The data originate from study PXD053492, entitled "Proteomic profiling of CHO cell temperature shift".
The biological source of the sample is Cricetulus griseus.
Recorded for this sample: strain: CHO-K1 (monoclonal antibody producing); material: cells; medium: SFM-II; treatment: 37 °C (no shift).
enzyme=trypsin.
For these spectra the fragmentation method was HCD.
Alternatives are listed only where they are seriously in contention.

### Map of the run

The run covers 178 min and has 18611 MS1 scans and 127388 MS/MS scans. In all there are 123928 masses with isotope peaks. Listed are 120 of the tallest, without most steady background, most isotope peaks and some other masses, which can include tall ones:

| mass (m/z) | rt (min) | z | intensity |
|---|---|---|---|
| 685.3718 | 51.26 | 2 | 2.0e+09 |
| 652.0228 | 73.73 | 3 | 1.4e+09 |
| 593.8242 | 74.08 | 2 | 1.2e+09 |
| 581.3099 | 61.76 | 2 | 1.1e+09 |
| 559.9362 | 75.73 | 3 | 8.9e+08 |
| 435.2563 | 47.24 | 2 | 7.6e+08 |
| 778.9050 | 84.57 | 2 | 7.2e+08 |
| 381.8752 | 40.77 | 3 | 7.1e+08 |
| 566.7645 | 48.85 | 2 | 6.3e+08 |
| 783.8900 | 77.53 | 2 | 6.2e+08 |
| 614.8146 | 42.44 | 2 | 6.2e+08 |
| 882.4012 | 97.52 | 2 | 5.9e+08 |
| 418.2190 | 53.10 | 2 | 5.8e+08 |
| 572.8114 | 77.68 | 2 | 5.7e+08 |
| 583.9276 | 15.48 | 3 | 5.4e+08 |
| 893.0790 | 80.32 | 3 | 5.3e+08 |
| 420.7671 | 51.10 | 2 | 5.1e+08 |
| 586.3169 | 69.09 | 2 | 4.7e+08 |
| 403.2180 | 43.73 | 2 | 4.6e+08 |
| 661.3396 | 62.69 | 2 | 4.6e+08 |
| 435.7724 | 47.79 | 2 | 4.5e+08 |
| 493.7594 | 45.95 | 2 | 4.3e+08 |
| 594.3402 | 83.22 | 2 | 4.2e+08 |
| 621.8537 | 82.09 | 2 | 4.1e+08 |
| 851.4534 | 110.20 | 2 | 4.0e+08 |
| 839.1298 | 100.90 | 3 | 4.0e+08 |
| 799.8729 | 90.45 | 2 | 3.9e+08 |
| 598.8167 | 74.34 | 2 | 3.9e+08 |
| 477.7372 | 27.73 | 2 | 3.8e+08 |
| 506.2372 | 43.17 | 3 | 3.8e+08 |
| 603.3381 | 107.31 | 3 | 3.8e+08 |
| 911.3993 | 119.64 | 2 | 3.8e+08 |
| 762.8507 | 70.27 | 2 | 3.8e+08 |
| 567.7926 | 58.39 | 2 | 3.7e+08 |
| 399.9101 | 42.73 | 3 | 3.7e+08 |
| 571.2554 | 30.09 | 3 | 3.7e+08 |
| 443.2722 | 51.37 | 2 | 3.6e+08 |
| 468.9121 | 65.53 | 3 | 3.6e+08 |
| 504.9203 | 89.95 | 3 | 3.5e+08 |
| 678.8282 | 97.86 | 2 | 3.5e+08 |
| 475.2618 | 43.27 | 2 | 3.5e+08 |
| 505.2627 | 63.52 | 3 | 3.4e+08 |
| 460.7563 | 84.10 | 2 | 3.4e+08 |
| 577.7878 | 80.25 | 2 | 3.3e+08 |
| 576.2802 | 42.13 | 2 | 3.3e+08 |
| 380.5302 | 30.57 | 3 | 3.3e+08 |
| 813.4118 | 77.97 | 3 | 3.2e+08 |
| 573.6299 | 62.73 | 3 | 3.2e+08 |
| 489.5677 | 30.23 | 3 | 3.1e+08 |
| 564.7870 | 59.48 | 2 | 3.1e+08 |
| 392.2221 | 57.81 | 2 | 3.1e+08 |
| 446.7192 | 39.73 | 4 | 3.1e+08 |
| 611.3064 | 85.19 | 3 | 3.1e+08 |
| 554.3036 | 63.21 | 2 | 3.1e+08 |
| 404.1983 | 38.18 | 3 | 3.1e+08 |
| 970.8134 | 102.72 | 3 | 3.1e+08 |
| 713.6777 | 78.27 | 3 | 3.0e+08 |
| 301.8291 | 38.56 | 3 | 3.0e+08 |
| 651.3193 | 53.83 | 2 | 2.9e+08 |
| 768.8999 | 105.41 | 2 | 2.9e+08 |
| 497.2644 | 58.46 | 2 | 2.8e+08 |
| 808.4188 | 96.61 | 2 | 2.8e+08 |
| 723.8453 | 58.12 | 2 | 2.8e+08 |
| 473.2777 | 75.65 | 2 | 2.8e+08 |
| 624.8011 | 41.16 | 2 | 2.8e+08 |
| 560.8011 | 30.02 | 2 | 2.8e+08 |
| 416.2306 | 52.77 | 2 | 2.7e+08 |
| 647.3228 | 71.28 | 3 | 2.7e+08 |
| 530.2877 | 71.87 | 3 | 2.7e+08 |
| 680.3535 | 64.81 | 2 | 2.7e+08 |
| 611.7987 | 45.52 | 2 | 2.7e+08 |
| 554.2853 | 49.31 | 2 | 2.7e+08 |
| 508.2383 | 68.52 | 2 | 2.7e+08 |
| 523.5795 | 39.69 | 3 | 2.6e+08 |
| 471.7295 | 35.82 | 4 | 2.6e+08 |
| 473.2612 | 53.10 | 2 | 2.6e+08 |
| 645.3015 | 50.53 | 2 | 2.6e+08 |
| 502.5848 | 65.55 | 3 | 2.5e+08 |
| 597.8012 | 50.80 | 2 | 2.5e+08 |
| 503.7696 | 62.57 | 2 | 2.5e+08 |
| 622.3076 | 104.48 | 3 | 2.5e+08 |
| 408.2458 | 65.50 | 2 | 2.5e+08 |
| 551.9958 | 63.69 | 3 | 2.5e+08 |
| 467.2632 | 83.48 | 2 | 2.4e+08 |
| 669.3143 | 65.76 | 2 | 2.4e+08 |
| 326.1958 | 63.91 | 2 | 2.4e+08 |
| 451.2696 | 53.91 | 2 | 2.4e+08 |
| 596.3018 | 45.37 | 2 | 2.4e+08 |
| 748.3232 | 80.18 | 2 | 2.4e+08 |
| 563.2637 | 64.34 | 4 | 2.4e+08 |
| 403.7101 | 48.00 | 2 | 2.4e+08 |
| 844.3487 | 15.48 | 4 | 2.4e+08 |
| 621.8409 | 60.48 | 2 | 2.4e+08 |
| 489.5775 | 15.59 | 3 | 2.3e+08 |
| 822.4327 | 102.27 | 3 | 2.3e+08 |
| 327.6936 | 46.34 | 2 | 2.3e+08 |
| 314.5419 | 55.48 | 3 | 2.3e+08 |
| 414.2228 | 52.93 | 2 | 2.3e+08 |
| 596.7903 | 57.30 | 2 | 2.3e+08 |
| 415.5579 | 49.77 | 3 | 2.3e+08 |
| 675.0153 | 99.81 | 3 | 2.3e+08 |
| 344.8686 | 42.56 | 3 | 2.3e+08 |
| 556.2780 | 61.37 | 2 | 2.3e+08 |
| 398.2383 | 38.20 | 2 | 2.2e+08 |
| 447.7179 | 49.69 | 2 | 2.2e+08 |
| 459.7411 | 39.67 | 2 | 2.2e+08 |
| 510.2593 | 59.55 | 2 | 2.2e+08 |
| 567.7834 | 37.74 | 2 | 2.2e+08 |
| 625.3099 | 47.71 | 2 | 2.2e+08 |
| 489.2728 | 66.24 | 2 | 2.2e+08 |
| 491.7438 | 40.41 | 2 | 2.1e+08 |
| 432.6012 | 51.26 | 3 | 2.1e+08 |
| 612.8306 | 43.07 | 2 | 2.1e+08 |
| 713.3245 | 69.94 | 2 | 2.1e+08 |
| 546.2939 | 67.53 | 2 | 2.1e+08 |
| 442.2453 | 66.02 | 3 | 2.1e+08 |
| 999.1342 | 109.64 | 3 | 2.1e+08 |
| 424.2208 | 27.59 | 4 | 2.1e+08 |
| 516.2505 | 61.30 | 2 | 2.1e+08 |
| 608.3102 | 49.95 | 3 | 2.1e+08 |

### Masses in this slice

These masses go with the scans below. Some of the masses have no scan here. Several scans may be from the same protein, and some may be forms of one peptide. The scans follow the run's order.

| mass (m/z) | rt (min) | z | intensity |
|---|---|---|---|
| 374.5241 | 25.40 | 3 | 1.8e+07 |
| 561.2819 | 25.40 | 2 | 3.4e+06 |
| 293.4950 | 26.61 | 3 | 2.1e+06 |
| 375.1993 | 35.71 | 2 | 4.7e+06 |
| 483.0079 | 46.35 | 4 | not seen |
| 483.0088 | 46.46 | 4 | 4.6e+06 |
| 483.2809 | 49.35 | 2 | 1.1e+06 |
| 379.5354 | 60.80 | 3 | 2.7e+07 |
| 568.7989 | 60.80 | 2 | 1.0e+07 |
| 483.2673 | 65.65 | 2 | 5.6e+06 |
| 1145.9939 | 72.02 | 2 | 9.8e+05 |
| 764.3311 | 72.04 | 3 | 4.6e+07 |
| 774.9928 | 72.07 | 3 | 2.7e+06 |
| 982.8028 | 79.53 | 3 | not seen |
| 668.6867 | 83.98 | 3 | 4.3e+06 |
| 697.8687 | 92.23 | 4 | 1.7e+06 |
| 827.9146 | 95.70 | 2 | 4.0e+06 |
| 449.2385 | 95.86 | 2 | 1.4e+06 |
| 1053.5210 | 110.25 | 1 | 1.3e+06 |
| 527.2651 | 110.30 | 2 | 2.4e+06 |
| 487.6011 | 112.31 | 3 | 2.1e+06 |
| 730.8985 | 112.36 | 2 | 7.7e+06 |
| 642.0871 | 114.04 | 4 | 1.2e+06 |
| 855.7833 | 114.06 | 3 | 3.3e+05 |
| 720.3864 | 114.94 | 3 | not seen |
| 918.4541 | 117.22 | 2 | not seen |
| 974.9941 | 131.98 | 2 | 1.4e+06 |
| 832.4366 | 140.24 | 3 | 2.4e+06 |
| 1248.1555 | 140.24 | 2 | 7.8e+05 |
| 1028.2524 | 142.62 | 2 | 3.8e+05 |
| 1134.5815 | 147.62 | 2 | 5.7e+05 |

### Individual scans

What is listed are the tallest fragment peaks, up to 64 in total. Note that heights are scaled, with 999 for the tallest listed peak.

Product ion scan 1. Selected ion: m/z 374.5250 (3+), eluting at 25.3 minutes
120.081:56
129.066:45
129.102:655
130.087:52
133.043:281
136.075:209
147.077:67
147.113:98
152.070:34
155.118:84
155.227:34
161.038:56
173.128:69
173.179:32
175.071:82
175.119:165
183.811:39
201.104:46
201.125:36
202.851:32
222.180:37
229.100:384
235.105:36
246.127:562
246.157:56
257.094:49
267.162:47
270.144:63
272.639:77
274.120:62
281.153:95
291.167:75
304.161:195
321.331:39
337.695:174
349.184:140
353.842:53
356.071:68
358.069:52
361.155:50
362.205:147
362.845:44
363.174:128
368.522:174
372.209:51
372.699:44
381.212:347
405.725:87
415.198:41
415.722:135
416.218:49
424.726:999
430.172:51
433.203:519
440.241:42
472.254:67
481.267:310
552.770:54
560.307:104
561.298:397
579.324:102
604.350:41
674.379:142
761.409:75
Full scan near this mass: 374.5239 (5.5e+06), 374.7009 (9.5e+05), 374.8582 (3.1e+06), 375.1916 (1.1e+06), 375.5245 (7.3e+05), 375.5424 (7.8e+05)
Possible identities:
  C[+57.0215]LSSLKEER - secure
Ion assignments: 133.043 = a(1), 147.077 = SS-28 internal, 173.128 = LS-28 internal, 175.071 = SS internal, 175.119 = y(1), 201.125 = LS internal, 246.127 = a(2), 272.639 = y(4)-17^2, 274.120 = b(2), 281.153 = y(4)^2, 304.161 = y(2), 337.695 = y(5)^2, 361.155 = b(3), 368.522 = precursor-18^3, 372.209 = y(6)-18^2, 372.699 = y(6)-17^2, 381.212 = y(6)^2, 415.198 = y(3)-18, 415.722 = y(7)-18^2, 416.218 = y(7)-17^2, 424.726 = y(7)^2, 430.172 = b(4)-18, 433.203 = y(3), 481.267 = y(8)^2, 561.298 = y(4), 674.379 = y(5), 761.409 = y(6)

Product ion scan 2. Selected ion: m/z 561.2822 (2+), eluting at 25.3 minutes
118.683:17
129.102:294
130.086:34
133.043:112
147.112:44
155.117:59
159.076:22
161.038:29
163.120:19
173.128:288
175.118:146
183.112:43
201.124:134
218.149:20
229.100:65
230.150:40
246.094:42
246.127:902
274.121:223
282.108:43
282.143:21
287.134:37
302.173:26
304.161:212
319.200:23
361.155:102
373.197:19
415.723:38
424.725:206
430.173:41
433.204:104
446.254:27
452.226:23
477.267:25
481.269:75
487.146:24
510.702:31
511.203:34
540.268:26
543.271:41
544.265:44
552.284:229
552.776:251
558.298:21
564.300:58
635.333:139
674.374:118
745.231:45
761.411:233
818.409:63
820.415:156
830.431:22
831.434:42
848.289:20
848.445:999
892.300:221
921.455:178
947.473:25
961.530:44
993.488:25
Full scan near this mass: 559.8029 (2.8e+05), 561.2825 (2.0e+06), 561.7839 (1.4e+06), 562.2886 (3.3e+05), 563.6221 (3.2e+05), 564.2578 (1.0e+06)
The same neutral mass as scan 1, in a different charge state and at about the same time. Shared peaks include scan 1's b(3), y(1), y(2), y(3), y(5), y(6), y(7)^2 and y(8)^2.
Possible identities:
  C[+57.0215]LSSLKEER - secure
Ion assignments: 133.043 = a(1), 173.128 = LS-28 internal, 175.118 = y(1), 183.112 = LS-18 internal, 201.124 = LS internal, 246.127 = a(2), 274.121 = b(2), 287.134 = y(2)-17, 304.161 = y(2), 361.155 = b(3), 415.723 = y(7)-18^2, 424.725 = y(7)^2, 430.173 = b(4)-18, 433.204 = y(3), 481.269 = y(8)^2, 544.265 = y(4)-17, 552.284 = precursor-18^2, 552.776 = precursor-17^2, 674.374 = y(5), 761.411 = y(6), 818.409 = b(7), 830.431 = y(7)-18, 848.445 = y(7), 961.530 = y(8)

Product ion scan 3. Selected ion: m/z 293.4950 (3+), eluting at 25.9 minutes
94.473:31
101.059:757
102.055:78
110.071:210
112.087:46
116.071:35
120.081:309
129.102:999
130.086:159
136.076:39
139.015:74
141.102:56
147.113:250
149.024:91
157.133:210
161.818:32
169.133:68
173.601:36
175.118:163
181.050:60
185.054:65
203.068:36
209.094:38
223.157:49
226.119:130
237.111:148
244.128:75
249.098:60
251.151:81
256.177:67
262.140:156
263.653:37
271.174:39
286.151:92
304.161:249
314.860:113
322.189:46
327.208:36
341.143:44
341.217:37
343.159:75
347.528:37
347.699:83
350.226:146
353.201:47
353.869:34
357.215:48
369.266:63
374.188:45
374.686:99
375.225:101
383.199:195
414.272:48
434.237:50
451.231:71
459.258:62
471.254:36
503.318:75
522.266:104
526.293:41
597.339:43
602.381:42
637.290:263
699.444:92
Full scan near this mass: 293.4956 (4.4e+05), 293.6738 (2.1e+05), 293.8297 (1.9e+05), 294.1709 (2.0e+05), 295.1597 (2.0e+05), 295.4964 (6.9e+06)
Possible identities:
  IKDAFER - secure
Ion assignments: 102.055 = imm. E, 112.087 = imm. R-17, 120.081 = imm. F, 175.118 = y(1), 226.119 = y(3)^2, 286.151 = y(2)-18, 304.161 = y(2), 357.215 = b(3), 374.188 = y(6)-18^2, 374.686 = y(6)-17^2, 383.199 = y(6)^2, 451.231 = y(3), 522.266 = y(4), 637.290 = y(5)

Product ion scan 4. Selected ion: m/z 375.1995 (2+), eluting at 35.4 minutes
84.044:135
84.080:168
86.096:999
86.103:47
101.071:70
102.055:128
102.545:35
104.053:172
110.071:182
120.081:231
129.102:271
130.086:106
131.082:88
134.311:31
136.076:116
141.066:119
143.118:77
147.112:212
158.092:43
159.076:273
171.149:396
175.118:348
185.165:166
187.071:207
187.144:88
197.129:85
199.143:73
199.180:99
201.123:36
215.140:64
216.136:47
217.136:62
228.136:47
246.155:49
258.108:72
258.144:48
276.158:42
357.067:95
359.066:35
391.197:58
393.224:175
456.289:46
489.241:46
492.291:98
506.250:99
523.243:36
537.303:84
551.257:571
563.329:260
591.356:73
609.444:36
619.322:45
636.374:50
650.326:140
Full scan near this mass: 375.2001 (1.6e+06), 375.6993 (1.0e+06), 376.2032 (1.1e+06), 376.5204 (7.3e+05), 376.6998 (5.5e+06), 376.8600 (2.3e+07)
Possible identities:
  GEAVFAR - secure
Ion assignments: 84.044 = imm. E-18, 102.055 = imm. E, 120.081 = imm. F, 158.092 = y(1)-17, 159.076 = a(2), 175.118 = y(1), 187.071 = b(2), 246.155 = y(2), 258.108 = b(3), 393.224 = y(3), 492.291 = y(4), 563.329 = y(5)

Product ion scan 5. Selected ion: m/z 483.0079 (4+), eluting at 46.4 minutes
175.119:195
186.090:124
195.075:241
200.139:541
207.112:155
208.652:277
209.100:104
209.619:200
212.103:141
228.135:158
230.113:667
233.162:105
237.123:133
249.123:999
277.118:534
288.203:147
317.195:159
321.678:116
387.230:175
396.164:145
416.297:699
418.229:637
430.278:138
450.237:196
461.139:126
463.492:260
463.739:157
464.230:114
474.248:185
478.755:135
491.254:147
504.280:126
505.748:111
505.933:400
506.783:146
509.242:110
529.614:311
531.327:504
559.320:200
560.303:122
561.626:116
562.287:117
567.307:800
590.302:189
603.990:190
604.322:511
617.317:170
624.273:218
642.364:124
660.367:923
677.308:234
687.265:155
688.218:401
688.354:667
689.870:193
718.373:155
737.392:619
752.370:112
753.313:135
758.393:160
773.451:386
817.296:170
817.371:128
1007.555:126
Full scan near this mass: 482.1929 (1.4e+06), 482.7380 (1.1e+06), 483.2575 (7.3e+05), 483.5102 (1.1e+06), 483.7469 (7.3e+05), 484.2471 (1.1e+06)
Possible identities:
  TQLAHNKESFLEDIRK - secure
Ion assignments: 200.139 = y(3)-17^2, 208.652 = y(3)^2, 212.103 = b(2)-18, 230.113 = b(2), 321.678 = y(5)-18^2, 387.230 = y(6)^2, 416.297 = y(3), 478.755 = precursor-17^4, 504.280 = y(8)^2, 505.933 = y(12)^3, 509.242 = HNKE internal, 529.614 = y(13)^3, 531.327 = y(4), 567.307 = y(14)^3, 660.367 = y(5), 689.870 = y(11)^2, 758.393 = y(12)^2, 773.451 = y(6), 1007.555 = y(8)

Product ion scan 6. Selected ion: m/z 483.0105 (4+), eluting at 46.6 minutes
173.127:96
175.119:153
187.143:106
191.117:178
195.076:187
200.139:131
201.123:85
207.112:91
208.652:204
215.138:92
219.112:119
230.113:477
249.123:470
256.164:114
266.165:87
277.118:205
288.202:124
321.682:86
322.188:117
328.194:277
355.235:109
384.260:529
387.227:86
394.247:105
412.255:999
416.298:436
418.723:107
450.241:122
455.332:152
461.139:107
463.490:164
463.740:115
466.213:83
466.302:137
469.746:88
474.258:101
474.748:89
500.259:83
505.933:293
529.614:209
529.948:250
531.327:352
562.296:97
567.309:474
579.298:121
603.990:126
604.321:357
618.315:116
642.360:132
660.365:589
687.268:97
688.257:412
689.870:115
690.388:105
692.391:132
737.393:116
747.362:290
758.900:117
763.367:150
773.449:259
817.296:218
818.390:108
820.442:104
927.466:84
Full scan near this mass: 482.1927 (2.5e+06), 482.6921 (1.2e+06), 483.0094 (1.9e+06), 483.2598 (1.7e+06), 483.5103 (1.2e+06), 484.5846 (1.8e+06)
The same precursor as scan 5 and at about the same time. Recurring here: that scan's y(4), y(5), y(6), y(6)^2, y(11)^2, y(12)^3, y(13)^3 and y(14)^3.
Possible identities:
  TQLAHNKESFLEDIRK - secure
Ion assignments: 200.139 = y(3)-17^2, 208.652 = y(3)^2, 230.113 = b(2), 266.165 = y(4)^2, 321.682 = y(5)-18^2, 322.188 = LAH internal, 387.227 = y(6)^2, 416.298 = y(3), 505.933 = y(12)^3, 529.614 = y(13)^3, 529.948 = y(13)^3 M+1, 531.327 = y(4), 567.309 = y(14)^3, 642.360 = y(5)-18, 660.365 = y(5), 689.870 = y(11)^2, 773.449 = y(6)

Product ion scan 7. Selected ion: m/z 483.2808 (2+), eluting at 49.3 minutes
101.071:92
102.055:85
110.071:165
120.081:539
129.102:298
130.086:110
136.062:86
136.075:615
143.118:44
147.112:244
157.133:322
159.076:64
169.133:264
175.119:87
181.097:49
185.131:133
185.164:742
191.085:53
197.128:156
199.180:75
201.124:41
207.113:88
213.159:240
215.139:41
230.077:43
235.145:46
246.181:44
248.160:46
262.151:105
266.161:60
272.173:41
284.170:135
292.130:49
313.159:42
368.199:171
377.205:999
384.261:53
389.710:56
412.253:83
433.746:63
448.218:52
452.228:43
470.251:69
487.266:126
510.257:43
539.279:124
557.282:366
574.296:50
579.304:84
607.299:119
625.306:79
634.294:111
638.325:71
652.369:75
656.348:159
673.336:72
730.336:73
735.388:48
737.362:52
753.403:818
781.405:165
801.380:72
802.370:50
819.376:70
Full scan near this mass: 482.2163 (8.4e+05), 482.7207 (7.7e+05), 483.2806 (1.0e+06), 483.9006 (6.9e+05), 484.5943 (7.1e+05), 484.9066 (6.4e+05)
Possible identities:
  VLPVSWHK - secure
Ion assignments: 110.071 = imm. H, 129.102 = y(1)-18, 130.086 = y(1)-17, 147.112 = y(1), 169.133 = PV-28 internal, 185.164 = a(2), 197.128 = PV internal, 213.159 = b(2), 266.161 = y(2)-18, 284.170 = y(2), 368.199 = y(6)-18^2, 377.205 = y(6)^2, 433.746 = y(7)^2, 470.251 = y(3), 557.282 = y(4), 607.299 = PVSWH internal, 656.348 = y(5), 735.388 = y(6)-18, 753.403 = y(6)

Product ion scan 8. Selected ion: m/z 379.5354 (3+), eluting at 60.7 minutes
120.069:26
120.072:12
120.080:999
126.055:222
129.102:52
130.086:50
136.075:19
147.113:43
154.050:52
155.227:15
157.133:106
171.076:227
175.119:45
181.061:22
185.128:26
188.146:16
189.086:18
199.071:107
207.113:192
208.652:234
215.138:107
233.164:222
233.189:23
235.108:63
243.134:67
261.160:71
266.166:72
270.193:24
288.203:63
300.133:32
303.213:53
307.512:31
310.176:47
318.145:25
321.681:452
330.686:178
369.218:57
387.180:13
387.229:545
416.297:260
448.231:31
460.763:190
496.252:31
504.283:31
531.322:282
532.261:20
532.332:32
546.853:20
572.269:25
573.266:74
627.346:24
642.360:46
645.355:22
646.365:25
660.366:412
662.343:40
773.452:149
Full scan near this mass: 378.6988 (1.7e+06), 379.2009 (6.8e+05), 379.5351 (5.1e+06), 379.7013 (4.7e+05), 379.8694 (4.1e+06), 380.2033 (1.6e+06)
Compared with scan 5, the neutral mass is about 792.42 Da lighter. The peaks in common include scan 5's y(3), y(3)^2, y(4), y(5), y(6), y(6)^2 and y(8)^2.
Possible identities:
  ESFLEDIRK - secure
Ion assignments: 120.080 = imm. F, 129.102 = y(1)-18, 130.086 = y(1)-17, 147.113 = y(1), 189.086 = a(2), 199.071 = b(2)-18, 207.113 = SF-28 internal, 208.652 = y(3)^2, 215.138 = LE-28 internal, 233.164 = FL-28 internal, 235.108 = SF internal, 243.134 = LE internal, 261.160 = FL internal, 266.166 = y(4)^2, 270.193 = IR internal, 303.213 = y(2), 307.512 = y(7)^3, 321.681 = y(5)-18^2, 330.686 = y(5)^2, 387.229 = y(6)^2, 416.297 = y(3), 460.763 = y(7)^2, 504.283 = y(8)^2, 531.322 = y(4), 642.360 = y(5)-18, 660.366 = y(5), 773.452 = y(6)

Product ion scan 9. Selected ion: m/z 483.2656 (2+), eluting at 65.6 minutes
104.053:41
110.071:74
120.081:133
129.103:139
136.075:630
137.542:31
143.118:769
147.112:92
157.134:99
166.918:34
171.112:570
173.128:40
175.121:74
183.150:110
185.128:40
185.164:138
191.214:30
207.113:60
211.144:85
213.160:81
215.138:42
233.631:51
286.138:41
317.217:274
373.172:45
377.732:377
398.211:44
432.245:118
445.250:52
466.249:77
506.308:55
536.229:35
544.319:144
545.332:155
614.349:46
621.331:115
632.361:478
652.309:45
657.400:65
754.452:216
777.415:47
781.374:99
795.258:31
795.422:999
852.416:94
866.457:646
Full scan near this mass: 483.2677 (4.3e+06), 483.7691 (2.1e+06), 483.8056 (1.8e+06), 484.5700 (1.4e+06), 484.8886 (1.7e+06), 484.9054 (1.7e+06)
Possible identities:
  VAYSLDGLK - secure
Ion assignments: 129.103 = y(1)-18, 136.075 = imm. Y, 143.118 = a(2), 147.112 = y(1), 171.112 = b(2), 286.138 = LDG internal, 317.217 = y(3), 373.172 = SLDG internal, 398.211 = y(7)^2, 432.245 = y(4), 545.332 = y(5), 614.349 = y(6)-18, 632.361 = y(6), 777.415 = y(7)-18, 795.422 = y(7), 866.457 = y(8)
Apparently also in the isolation window: LVPLVNGVR [z=2] - 213.160 = b(2), 445.250 = y(4), 544.319 = y(5), 657.400 = y(6), 754.452 = y(7)

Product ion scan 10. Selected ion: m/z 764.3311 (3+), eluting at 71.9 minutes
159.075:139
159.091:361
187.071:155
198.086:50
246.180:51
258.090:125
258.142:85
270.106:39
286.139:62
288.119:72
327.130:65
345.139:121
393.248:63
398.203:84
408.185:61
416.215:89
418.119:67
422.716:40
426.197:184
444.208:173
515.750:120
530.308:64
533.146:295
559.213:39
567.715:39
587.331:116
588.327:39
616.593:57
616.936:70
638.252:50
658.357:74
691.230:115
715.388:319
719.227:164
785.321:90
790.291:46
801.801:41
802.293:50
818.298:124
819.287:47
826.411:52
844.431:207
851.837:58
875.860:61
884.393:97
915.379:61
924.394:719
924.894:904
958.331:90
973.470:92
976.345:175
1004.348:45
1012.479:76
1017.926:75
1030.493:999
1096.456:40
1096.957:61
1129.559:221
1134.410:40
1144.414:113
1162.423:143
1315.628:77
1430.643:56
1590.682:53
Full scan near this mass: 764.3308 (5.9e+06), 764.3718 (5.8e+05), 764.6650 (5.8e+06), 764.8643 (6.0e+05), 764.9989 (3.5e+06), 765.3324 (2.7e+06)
Possible identities:
  VGTGEPC[+57.0215]C[+57.0215]DWVGEEGAGHFVK - secure
Ion assignments: 159.075 = GT internal, 159.091 = imm. W, 187.071 = GE internal, 246.180 = y(2), 258.090 = PC[+57.0215] internal, 258.142 = b(3), 270.106 = TGE-18 internal, 286.139 = VGE internal, 288.119 = TGE internal, 345.139 = GTGE internal, 393.248 = y(3), 416.215 = a(5), 418.119 = PC[+57.0215]C[+57.0215] internal, 422.716 = y(8)^2, 426.197 = b(5)-18, 444.208 = b(5), 515.750 = y(10)^2, 530.308 = y(4), 533.146 = PC[+57.0215]C[+57.0215]D internal, 587.331 = y(5), 658.357 = y(6), 715.388 = y(7), 719.227 = PC[+57.0215]C[+57.0215]DW internal, 818.298 = PC[+57.0215]C[+57.0215]DWV internal, 826.411 = y(8)-18, 844.431 = y(8), 875.860 = y(15)^2, 915.379 = y(16)-18^2, 924.394 = y(16)^2, 924.894 = y(16)^2 M+1, 958.331 = b(9)-18, 973.470 = y(9), 976.345 = b(9), 1012.479 = y(10)-18, 1030.493 = y(10), 1096.456 = y(20)^2, 1096.957 = y(20)^2 M+1, 1129.559 = y(11), 1144.414 = b(10)-18, 1162.423 = b(10), 1315.628 = y(12), 1430.643 = y(13), 1590.682 = y(14)

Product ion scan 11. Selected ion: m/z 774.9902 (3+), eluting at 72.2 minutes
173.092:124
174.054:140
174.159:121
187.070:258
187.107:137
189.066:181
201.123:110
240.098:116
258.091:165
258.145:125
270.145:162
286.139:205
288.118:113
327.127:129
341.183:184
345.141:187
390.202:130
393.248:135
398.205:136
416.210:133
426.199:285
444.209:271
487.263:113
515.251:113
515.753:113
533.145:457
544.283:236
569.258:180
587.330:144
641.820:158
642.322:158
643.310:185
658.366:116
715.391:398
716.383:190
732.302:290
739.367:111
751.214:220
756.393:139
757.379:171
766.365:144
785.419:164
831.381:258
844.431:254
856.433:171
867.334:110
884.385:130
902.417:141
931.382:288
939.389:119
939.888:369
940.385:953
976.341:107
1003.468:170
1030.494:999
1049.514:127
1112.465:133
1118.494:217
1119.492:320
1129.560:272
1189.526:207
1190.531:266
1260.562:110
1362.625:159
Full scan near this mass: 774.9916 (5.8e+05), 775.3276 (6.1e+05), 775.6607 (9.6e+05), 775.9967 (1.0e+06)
Relative to scan 10, the neutral mass is about 31.98 Da heavier. Shared peaks include scan 10's y(3), y(5), y(6), y(7), y(8), y(10), y(10)^2 and y(11). Moved by the same mass, divided by the ion's charge: scan 10's y(16)^2 to 940.385, y(20)^2 to 1112.465.
Possible identities:
  VGTGEPC[+57.0215]C[+57.0215]DW[+31.9898]VGEEGAGHFVK - probable
Ion assignments: 258.145 = b(3), 286.139 = VGE internal, 288.118 = TGE internal, 345.141 = GTGE internal, 393.248 = y(3), 426.199 = b(5)-18, 444.209 = b(5), 515.753 = y(10)^2, 533.145 = PC[+57.0215]C[+57.0215]D internal, 587.330 = y(5), 658.366 = y(6), 715.391 = y(7), 751.214 = PC[+57.0215]C[+57.0215]DW[+31.9898] internal, 844.431 = y(8), 931.382 = y(16)-18^2, 940.385 = y(16)^2, 976.341 = b(9), 1030.494 = y(10), 1112.465 = y(20)^2, 1129.560 = y(11)

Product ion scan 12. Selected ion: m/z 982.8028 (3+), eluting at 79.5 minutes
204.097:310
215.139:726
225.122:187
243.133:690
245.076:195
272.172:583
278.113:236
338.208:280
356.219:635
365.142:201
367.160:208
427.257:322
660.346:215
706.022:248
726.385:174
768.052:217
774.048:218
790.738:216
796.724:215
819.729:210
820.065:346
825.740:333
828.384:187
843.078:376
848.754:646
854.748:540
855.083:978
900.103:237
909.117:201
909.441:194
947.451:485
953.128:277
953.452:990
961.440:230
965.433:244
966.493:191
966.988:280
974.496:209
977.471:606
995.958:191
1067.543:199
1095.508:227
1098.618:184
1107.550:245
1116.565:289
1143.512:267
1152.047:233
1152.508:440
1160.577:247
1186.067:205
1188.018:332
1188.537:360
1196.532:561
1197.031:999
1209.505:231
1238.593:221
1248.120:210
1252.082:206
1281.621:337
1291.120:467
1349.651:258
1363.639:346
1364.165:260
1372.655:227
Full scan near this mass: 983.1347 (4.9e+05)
Possible identities:
  ELLAKPGEFIHTNWTGHGGSVSSSSYNA - probable
Ion assignments: 204.097 = y(2), 215.139 = a(2), 225.122 = b(2)-18, 243.133 = b(2), 338.208 = b(3)-18, 356.219 = b(3), 367.160 = y(3), 427.257 = b(4), 660.346 = b(12)-17^2, 966.493 = b(17)^2, 966.988 = b(17)^2 M+1, 1098.618 = b(10), 1107.550 = b(21)-18^2, 1116.565 = b(21)^2, 1188.018 = y(23)-17^2, 1196.532 = y(23)^2, 1197.031 = y(23)^2 M+1, 1209.505 = y(13), 1238.593 = b(24)-17^2, 1252.082 = y(24)-17^2, 1281.621 = b(25)-18^2, 1363.639 = b(26)-17^2

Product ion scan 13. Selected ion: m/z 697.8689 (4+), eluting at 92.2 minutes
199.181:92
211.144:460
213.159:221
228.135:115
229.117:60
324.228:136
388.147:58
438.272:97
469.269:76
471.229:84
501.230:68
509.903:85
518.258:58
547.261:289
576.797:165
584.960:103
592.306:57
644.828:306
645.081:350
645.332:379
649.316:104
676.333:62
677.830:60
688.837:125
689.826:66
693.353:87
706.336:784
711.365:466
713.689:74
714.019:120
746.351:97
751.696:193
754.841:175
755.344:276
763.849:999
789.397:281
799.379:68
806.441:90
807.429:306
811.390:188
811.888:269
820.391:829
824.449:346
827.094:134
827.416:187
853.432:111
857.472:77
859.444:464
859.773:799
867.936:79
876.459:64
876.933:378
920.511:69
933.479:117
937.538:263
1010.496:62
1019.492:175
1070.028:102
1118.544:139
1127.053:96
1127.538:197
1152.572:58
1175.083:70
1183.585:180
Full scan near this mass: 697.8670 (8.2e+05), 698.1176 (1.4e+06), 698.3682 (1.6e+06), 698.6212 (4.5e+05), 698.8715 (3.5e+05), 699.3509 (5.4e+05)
Possible identities:
  LVPLLNTGDIIIDGGNSEYRDTTRR - secure
Ion assignments: 211.144 = PL internal, 213.159 = b(2), 228.135 = LN internal, 229.117 = DI internal, 324.228 = PLL internal, 388.147 = NTGD internal, 438.272 = PLLN internal, 471.229 = y(12)^3, 547.261 = y(14)^3, 584.960 = y(15)^3, 592.306 = y(9)^2, 649.316 = y(10)^2, 677.830 = y(11)^2, 706.336 = y(12)^2, 713.689 = y(19)^3, 714.019 = y(19)^3 M+1, 751.696 = y(20)^3, 754.841 = y(13)-18^2, 755.344 = y(13)-17^2, 763.849 = y(13)^2, 789.397 = y(21)^3, 811.390 = y(14)-18^2, 811.888 = y(14)-17^2, 820.391 = y(14)^2, 827.094 = y(22)^3, 859.444 = y(23)^3, 859.773 = y(23)^3 M+1, 867.936 = y(15)-18^2, 876.933 = y(15)^2, 933.479 = y(16)^2, 1010.496 = y(18)-18^2, 1019.492 = y(18)^2, 1070.028 = y(19)^2, 1118.544 = y(20)-17^2, 1127.053 = y(20)^2, 1175.083 = y(21)-17^2, 1183.585 = y(9)

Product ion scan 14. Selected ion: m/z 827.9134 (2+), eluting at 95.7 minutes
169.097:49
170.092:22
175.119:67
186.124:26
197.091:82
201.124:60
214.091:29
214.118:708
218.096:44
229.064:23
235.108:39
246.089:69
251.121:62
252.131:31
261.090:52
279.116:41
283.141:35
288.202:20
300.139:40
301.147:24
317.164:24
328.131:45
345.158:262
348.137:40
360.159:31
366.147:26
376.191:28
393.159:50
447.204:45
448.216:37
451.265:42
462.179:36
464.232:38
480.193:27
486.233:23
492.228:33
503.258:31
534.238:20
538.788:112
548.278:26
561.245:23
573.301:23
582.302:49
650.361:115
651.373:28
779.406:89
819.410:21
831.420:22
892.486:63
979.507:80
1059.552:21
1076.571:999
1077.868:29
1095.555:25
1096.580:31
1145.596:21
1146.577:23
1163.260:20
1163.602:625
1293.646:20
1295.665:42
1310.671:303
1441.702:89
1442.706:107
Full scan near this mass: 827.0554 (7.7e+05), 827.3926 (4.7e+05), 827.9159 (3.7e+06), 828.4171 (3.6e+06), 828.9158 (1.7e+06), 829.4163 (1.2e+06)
Possible identities:
  VNMFSPSLEAQYIR - secure
Ion assignments: 175.119 = y(1), 186.124 = a(2), 197.091 = b(2)-17, 201.124 = SL internal, 214.118 = b(2), 218.096 = NM-28 internal, 235.108 = FS internal, 246.089 = NM internal, 251.121 = MF-28 internal, 279.116 = MF internal, 288.202 = y(2), 317.164 = a(3), 328.131 = b(3)-17, 345.158 = b(3), 348.137 = MFS-18 internal, 366.147 = MFS internal, 393.159 = NMF internal, 451.265 = y(3), 464.232 = a(4), 480.193 = NMFS internal, 492.228 = b(4), 538.788 = y(9)^2, 561.245 = b(5)-18, 573.301 = y(10)-18^2, 582.302 = y(10)^2, 650.361 = y(5), 779.406 = y(6), 892.486 = y(7), 1059.552 = y(9)-17, 1076.571 = y(9), 1145.596 = y(10)-18, 1146.577 = y(10)-17, 1163.602 = y(10), 1293.646 = y(11)-17, 1310.671 = y(11), 1441.702 = y(12), 1442.706 = y(12) M+1

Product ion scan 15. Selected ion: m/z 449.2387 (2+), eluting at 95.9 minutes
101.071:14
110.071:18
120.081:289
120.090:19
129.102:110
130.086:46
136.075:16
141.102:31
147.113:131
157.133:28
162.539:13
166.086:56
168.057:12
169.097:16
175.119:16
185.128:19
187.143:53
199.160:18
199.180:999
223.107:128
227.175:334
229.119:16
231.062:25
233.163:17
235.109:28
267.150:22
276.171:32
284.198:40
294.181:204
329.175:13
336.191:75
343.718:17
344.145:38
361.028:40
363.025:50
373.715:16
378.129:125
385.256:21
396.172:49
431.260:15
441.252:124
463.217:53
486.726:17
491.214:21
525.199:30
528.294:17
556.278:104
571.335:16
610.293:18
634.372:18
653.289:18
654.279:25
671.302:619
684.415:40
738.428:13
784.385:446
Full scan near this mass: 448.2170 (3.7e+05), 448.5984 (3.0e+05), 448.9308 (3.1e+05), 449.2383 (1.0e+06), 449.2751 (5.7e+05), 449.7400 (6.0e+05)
Possible identities:
  LLDDFFK - secure
Ion assignments: 120.081 = imm. F, 129.102 = y(1)-18, 130.086 = y(1)-17, 147.113 = y(1), 199.180 = a(2), 227.175 = b(2), 229.119 = LD internal, 231.062 = DD internal, 276.171 = y(2)-18, 294.181 = y(2), 344.145 = LDD internal, 378.129 = DDF internal, 441.252 = y(3), 491.214 = LDDF internal, 525.199 = DDFF internal, 556.278 = y(4), 653.289 = y(5)-18, 654.279 = y(5)-17, 671.302 = y(5), 784.385 = y(6)

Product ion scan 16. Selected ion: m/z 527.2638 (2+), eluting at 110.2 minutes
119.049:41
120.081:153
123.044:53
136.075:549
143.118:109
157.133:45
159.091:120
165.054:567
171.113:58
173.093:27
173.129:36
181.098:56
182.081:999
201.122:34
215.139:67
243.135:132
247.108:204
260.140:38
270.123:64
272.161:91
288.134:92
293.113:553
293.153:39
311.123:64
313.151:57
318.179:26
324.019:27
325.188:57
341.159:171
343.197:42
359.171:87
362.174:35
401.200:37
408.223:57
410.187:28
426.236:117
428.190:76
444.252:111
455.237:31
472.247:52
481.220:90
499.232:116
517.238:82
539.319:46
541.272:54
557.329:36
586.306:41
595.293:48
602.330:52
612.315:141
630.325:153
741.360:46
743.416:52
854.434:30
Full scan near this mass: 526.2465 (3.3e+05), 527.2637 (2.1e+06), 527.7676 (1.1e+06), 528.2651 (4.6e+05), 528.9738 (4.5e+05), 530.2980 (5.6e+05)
Possible identities:
  WTAISALEY - secure
Ion assignments: 136.075 = imm. Y, 159.091 = imm. W, 173.093 = TA internal, 173.129 = IS-28 internal, 182.081 = y(1), 201.122 = IS internal, 215.139 = LE-28 internal, 243.135 = LE internal, 260.140 = a(2), 270.123 = b(2)-18, 272.161 = AIS internal, 288.134 = b(2), 293.113 = y(2)-18, 311.123 = y(2), 341.159 = b(3)-18, 343.197 = AISA internal, 359.171 = b(3), 401.200 = SALE internal, 541.272 = b(5)-18, 602.330 = a(6), 612.315 = b(6)-18, 630.325 = b(6), 854.434 = b(8)-18

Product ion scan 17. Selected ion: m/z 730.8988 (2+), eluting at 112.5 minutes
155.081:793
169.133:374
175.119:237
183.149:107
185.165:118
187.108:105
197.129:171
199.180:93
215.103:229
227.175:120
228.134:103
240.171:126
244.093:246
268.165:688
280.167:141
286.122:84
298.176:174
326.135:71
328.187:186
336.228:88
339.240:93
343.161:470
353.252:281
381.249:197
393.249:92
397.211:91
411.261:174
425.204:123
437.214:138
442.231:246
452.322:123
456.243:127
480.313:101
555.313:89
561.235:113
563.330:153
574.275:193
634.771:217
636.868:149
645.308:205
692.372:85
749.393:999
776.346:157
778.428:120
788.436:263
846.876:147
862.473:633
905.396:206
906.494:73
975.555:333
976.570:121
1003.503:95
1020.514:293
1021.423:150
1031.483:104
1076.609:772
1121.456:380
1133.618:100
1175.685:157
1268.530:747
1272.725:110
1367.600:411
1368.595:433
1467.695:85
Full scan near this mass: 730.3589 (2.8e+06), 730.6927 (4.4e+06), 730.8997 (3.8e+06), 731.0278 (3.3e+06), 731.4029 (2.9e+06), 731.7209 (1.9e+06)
Possible identities:
  GMPVTLIGEAVFAR - secure
Ion assignments: 175.119 = y(1), 280.167 = PVT-18 internal, 286.122 = b(3), 298.176 = PVT internal, 411.261 = PVTL internal, 563.330 = y(5), 636.868 = y(12)^2, 692.372 = y(6), 749.393 = y(7), 862.473 = y(8), 975.555 = y(9), 1076.609 = y(10), 1175.685 = y(11), 1272.725 = y(12)

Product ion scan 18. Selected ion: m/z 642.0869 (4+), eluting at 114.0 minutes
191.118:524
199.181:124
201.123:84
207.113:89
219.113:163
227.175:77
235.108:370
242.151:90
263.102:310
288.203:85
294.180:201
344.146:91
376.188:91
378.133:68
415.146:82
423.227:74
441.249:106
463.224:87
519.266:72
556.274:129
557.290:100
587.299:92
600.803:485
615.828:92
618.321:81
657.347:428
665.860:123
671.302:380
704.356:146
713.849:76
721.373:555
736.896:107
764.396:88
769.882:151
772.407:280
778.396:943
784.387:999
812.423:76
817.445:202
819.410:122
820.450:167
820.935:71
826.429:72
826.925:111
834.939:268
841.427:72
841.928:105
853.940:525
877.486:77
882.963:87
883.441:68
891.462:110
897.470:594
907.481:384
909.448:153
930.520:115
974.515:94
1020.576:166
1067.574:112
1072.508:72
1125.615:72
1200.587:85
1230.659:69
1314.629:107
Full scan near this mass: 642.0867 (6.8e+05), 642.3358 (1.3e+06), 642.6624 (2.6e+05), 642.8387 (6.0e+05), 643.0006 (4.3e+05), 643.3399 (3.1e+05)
Compared with scan 15, the neutral mass is about 1667.86 Da heavier. Recurring here: scan 15's y(2), y(3), y(4), y(5) and y(6).
Possible identities:
  IKDAFERNPELQNLLLDDFFK - secure
Ion assignments: 191.118 = AF-28 internal, 199.181 = LL-28 internal, 219.113 = AF internal, 227.175 = LL internal, 235.108 = DF-28 internal, 242.151 = LQ internal, 263.102 = DF internal, 294.180 = y(2), 344.146 = LDD internal, 441.249 = y(3), 519.266 = b(13)^3, 556.274 = y(4), 600.803 = b(10)^2, 618.321 = y(10)-17^2, 657.347 = b(11)^2, 671.302 = y(5), 704.356 = b(6), 721.373 = b(12)^2, 769.882 = b(13)-17^2, 778.396 = b(13)^2, 784.387 = y(6), 826.429 = b(14)-17^2, 826.925 = b(14)-17^2 M+1, 834.939 = b(14)^2, 882.963 = b(15)-17^2, 897.470 = y(7), 1200.587 = b(10)

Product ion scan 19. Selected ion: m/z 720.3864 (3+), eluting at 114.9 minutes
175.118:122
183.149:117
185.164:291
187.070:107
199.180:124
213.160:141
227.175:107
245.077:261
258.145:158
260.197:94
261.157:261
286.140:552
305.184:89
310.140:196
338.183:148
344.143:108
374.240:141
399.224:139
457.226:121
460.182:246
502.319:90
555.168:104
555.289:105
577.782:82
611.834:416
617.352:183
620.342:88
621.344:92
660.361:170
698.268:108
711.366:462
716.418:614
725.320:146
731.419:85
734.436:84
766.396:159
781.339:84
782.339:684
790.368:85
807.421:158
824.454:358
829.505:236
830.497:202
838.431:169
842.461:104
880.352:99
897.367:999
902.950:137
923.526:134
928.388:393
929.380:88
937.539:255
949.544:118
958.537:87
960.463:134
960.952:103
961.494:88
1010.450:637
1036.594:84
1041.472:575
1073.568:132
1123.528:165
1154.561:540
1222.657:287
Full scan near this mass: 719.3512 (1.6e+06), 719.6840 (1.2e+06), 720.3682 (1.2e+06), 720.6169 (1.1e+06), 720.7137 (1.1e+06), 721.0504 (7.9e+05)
Possible identities:
  LVPLLNTGDIIIDGGNSEYR - probable
Ion assignments: 175.118 = y(1), 185.164 = a(2), 213.160 = b(2), 286.140 = GDI internal, 338.183 = y(2), 399.224 = GDII internal, 725.320 = y(6), 734.436 = b(7)-17, 782.339 = y(7), 880.352 = y(8)-17, 897.367 = y(8), 923.526 = b(9), 1010.450 = y(9), 1036.594 = b(10), 1123.528 = y(10)
Apparently also in the isolation window: KAGLDITHIC[+57.0215]LPPDSGEDEIVDEILK [z=4] - 260.197 = y(2), 502.319 = y(4), 617.352 = y(5), 716.418 = y(6), 829.505 = y(7), 949.544 = b(9), 958.537 = y(8), 1073.568 = y(9), 1222.657 = b(11)

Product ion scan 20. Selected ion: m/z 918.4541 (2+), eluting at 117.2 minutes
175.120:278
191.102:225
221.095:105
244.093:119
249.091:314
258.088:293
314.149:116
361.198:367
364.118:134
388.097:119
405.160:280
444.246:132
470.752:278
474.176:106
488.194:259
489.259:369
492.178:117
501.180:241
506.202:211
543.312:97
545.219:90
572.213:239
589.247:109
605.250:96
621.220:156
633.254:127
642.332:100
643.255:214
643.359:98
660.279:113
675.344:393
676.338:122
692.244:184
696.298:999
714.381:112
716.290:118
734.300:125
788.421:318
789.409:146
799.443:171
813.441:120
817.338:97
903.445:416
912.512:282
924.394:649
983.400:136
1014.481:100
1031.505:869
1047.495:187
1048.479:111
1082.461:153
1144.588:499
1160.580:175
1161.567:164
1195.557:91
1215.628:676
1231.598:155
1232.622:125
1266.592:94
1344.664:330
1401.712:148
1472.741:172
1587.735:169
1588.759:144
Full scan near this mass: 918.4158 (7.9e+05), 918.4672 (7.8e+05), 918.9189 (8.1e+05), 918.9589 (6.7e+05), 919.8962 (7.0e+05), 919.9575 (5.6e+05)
Possible identities:
  VVSTGVQAGIPMPC[+57.0215]FTTA - probable
Ion assignments: 191.102 = y(2), 444.246 = b(5), 543.312 = b(6), 696.298 = y(6), 912.512 = b(10), 924.394 = y(8)

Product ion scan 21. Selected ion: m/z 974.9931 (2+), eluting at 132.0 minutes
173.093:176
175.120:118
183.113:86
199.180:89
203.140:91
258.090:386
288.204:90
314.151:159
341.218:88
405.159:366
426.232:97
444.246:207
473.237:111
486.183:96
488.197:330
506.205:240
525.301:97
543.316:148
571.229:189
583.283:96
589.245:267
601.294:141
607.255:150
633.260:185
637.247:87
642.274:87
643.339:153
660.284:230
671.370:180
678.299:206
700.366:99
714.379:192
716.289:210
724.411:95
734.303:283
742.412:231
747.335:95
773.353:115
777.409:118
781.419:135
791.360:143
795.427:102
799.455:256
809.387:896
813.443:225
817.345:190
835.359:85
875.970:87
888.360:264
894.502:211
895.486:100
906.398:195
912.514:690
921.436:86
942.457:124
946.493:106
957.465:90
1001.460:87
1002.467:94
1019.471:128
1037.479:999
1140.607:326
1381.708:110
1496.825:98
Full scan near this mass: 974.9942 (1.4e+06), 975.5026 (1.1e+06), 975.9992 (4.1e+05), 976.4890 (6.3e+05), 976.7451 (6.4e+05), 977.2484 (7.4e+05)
Relative to scan 20, this peptide measures about 113.08 Da heavier. Recurring here: that scan's b(5), b(6) and b(10). Moved by the same mass: that scan's y(6) to 809.387 (y(7) here), y(8) to 1037.479 (y(9) here).
Possible identities:
  VVSTGVQAGIPMPC[+57.0215]FTTAL - probable
Ion assignments: 203.140 = y(2), 405.159 = PC[+57.0215]F internal, 426.232 = b(5)-18, 444.246 = b(5), 486.183 = PMPC[+57.0215] internal, 506.205 = PC[+57.0215]FT internal, 525.301 = b(6)-18, 543.316 = b(6), 607.255 = PC[+57.0215]FTT internal, 671.370 = b(7), 734.303 = PMPC[+57.0215]FT internal, 742.412 = b(8), 781.419 = b(9)-18, 809.387 = y(7), 894.502 = b(10)-18, 895.486 = b(10)-17, 912.514 = b(10), 1019.471 = y(9)-18, 1037.479 = y(9), 1140.607 = b(12)

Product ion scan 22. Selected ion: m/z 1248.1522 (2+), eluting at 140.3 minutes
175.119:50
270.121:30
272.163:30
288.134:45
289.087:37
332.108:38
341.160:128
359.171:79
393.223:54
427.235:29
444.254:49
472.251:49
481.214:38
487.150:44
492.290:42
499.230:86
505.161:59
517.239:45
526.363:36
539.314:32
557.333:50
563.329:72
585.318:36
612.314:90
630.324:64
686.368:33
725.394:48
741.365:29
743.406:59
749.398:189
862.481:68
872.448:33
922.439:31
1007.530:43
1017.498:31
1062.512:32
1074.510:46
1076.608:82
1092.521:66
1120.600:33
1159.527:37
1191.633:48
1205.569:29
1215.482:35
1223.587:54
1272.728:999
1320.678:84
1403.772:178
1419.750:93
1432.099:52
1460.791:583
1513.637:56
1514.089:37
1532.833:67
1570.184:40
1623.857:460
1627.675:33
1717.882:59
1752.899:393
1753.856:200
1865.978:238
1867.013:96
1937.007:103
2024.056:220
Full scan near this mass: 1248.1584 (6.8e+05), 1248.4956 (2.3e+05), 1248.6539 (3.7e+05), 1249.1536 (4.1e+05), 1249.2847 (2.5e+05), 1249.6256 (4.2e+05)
Relative to scan 17, this peptide measures about 1034.51 Da heavier. Shared peaks include scan 17's y(1), y(5), y(7), y(8), y(10) and y(12).
Possible identities:
  WTAISALEYGMPVTLIGEAVFAR - secure
Ion assignments: 175.119 = y(1), 270.121 = b(2)-18, 288.134 = b(2), 341.160 = b(3)-18, 359.171 = b(3), 393.223 = y(3), 472.251 = b(4), 492.290 = y(4), 563.329 = y(5), 612.314 = b(6)-18, 630.324 = b(6), 725.394 = b(7)-18, 743.406 = b(7), 749.398 = y(7), 862.481 = y(8), 872.448 = b(8), 1017.498 = b(9)-18, 1074.510 = b(10)-18, 1076.608 = y(10), 1092.521 = b(10), 1205.569 = b(11)-18, 1223.587 = b(11), 1272.728 = y(12), 1403.772 = y(13), 1460.791 = y(14), 1623.857 = y(15), 1752.899 = y(16), 1865.978 = y(17), 1937.007 = y(18), 2024.056 = y(19)

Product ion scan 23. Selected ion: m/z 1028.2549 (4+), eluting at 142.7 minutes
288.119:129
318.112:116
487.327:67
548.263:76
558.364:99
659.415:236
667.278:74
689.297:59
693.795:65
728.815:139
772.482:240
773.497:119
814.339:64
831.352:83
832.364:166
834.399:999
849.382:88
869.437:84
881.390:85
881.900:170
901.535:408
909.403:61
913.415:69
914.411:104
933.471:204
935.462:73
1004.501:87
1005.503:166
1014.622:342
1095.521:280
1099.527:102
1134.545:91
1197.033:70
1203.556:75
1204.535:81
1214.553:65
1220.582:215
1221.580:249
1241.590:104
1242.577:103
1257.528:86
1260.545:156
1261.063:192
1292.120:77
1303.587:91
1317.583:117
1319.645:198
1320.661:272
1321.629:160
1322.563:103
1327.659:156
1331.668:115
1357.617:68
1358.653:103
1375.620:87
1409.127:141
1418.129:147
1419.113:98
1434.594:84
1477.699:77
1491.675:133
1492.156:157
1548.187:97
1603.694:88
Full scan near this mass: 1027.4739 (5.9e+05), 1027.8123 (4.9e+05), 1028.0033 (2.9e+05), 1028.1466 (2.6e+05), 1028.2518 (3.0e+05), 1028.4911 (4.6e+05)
Possible identities:
  DVLGMQHEEM[+15.9949]AQAFEEWNKTELDSFLIEITANILK picked at isotope +1 - uncertain
  DVLGM[+15.9949]QHEEMAQAFEEWNKTELDSFLIEITANILK picked at isotope +1 - outside chance
The doubt is over which residue is modified.
Ion assignments (top candidate): 487.327 = y(4), 558.364 = y(5), 659.415 = y(6), 728.815 = b(13)^2, 772.482 = y(7), 901.535 = y(8), 1014.622 = y(9), 1257.528 = b(11), 1260.545 = b(21)^2, 1321.629 = b(34)^3, 1409.127 = b(24)-18^2, 1418.129 = b(24)^2, 1491.675 = b(25)^2, 1548.187 = b(26)^2, 1603.694 = b(14)

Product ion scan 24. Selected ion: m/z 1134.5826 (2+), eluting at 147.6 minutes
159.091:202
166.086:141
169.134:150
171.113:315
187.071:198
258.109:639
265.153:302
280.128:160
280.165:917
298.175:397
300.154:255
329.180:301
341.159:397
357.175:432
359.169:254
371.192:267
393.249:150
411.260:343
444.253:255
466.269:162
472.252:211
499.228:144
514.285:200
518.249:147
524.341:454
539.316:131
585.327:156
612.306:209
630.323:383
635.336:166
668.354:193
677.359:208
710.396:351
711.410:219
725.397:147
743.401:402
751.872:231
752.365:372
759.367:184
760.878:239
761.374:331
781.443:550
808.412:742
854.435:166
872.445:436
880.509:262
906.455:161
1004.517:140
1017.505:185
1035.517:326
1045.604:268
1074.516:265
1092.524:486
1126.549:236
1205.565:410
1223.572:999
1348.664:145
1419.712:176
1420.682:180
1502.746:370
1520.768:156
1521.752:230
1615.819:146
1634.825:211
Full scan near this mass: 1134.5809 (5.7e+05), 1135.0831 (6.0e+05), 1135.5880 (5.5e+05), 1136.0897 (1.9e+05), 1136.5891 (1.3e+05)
Compared with scan 22, the neutral mass is about 227.14 Da lighter. Recurring here: scan 22's b(3), b(4), b(6), b(7), b(8), b(10) and b(11). Shifted by that mass: that scan's y(3) to 166.086 (y(1) here), y(4) to 265.153 (y(2) here), y(8) to 635.336 (y(6) here), y(12) to 1045.604 (y(10) here).
Possible identities:
  WTAISALEYGMPVTLIGEAVF - probable
Ion assignments: 159.091 = imm. W, 166.086 = y(1), 258.109 = GEA internal, 265.153 = y(2), 280.165 = PVT-18 internal, 298.175 = PVT internal, 300.154 = IGE internal, 341.159 = b(3)-18, 357.175 = GEAV internal, 359.169 = b(3), 371.192 = IGEA internal, 411.260 = PVTL internal, 472.252 = b(4), 524.341 = PVTLI internal, 612.306 = b(6)-18, 630.323 = b(6), 635.336 = y(6), 725.397 = b(7)-18, 743.401 = b(7), 854.435 = b(8)-18, 872.445 = b(8), 1017.505 = b(9)-18, 1035.517 = b(9), 1045.604 = y(10), 1074.516 = b(10)-18, 1092.524 = b(10), 1205.565 = b(11)-18, 1223.572 = b(11), 1419.712 = b(13), 1502.746 = b(14)-18, 1615.819 = b(15)-18

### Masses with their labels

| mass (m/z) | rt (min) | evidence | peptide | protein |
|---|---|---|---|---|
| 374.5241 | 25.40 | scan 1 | C[+57.0215]LSSLKEER | Pgd |
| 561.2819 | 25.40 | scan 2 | C[+57.0215]LSSLKEER | Pgd |
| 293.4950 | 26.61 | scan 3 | IKDAFER | Pgd |
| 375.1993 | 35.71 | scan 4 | GEAVFAR | Pgd |
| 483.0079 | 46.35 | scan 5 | TQLAHNKESFLEDIRK | Pgd |
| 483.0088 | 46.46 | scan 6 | TQLAHNKESFLEDIRK | Pgd |
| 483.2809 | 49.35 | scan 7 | VLPVSWHK | Mfge8 |
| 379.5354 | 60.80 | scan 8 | ESFLEDIRK | Pgd |
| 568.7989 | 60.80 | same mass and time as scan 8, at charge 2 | ESFLEDIRK | Pgd |
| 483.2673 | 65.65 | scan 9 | VAYSLDGLK | Mfge8 |
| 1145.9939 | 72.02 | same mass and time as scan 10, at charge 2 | VGTGEPC[+57.0215]C[+57.0215]DWVGEEGAGHFVK | Pgd |
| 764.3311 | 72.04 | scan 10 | VGTGEPC[+57.0215]C[+57.0215]DWVGEEGAGHFVK | Pgd |
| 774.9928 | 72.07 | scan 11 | VGTGEPC[+57.0215]C[+57.0215]DW[+31.9898]VGEEGAGHFVK | Pgd |
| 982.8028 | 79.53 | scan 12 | ELLAKPGEFIHTNWTGHGGSVSSSSYNA | Pgd |
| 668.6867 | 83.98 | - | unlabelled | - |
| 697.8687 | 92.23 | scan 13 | LVPLLNTGDIIIDGGNSEYRDTTRR | Pgd |
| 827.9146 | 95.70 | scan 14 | VNMFSPSLEAQYIR | Mfge8 |
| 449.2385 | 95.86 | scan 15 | LLDDFFK | Pgd |
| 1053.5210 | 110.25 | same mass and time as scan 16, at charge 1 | WTAISALEY | Pgd |
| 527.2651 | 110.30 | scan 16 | WTAISALEY | Pgd |
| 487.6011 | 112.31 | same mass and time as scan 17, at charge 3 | GMPVTLIGEAVFAR | Pgd |
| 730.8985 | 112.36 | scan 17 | GMPVTLIGEAVFAR | Pgd |
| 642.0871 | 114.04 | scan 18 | IKDAFERNPELQNLLLDDFFK | Pgd |
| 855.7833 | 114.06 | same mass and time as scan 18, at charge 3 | IKDAFERNPELQNLLLDDFFK | Pgd |
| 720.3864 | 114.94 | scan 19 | LVPLLNTGDIIIDGGNSEYR | Pgd |
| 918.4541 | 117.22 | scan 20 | VVSTGVQAGIPMPC[+57.0215]FTTA | Pgd |
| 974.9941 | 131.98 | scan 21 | VVSTGVQAGIPMPC[+57.0215]FTTAL | Pgd |
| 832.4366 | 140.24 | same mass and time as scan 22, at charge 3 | WTAISALEYGMPVTLIGEAVFAR | Pgd |
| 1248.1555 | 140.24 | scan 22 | WTAISALEYGMPVTLIGEAVFAR | Pgd |
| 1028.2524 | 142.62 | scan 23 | DVLGMQHEEM[+15.9949]AQAFEEWNKTELDSFLIEITANILK picked at isotope +1 (site uncertain) | Pgd |
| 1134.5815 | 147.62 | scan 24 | WTAISALEYGMPVTLIGEAVF | Pgd |

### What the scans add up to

- Scans 1, 2, 3, 4, 5, 6, 8, 10, 11, 12, 13, 15, 16, 17, 18, 19, 20, 21, 22, 23 and 24: 18 peptides of 6-phosphogluconate dehydrogenase, decarboxylating (Pgd, A0A8C2LHM0). These scans cover residues 88-112, 164-184, 207-241, 266-297, 310-325, 376-396, 409-427 and 456-483 of its 483 residues.
- Scans 7, 9 and 14: 3 peptides of Lactadherin isoform X5 (Mfge8, A0A9J7JJT4). These scans cover residues 264-272, 298-311 and 472-479 of its 490 residues.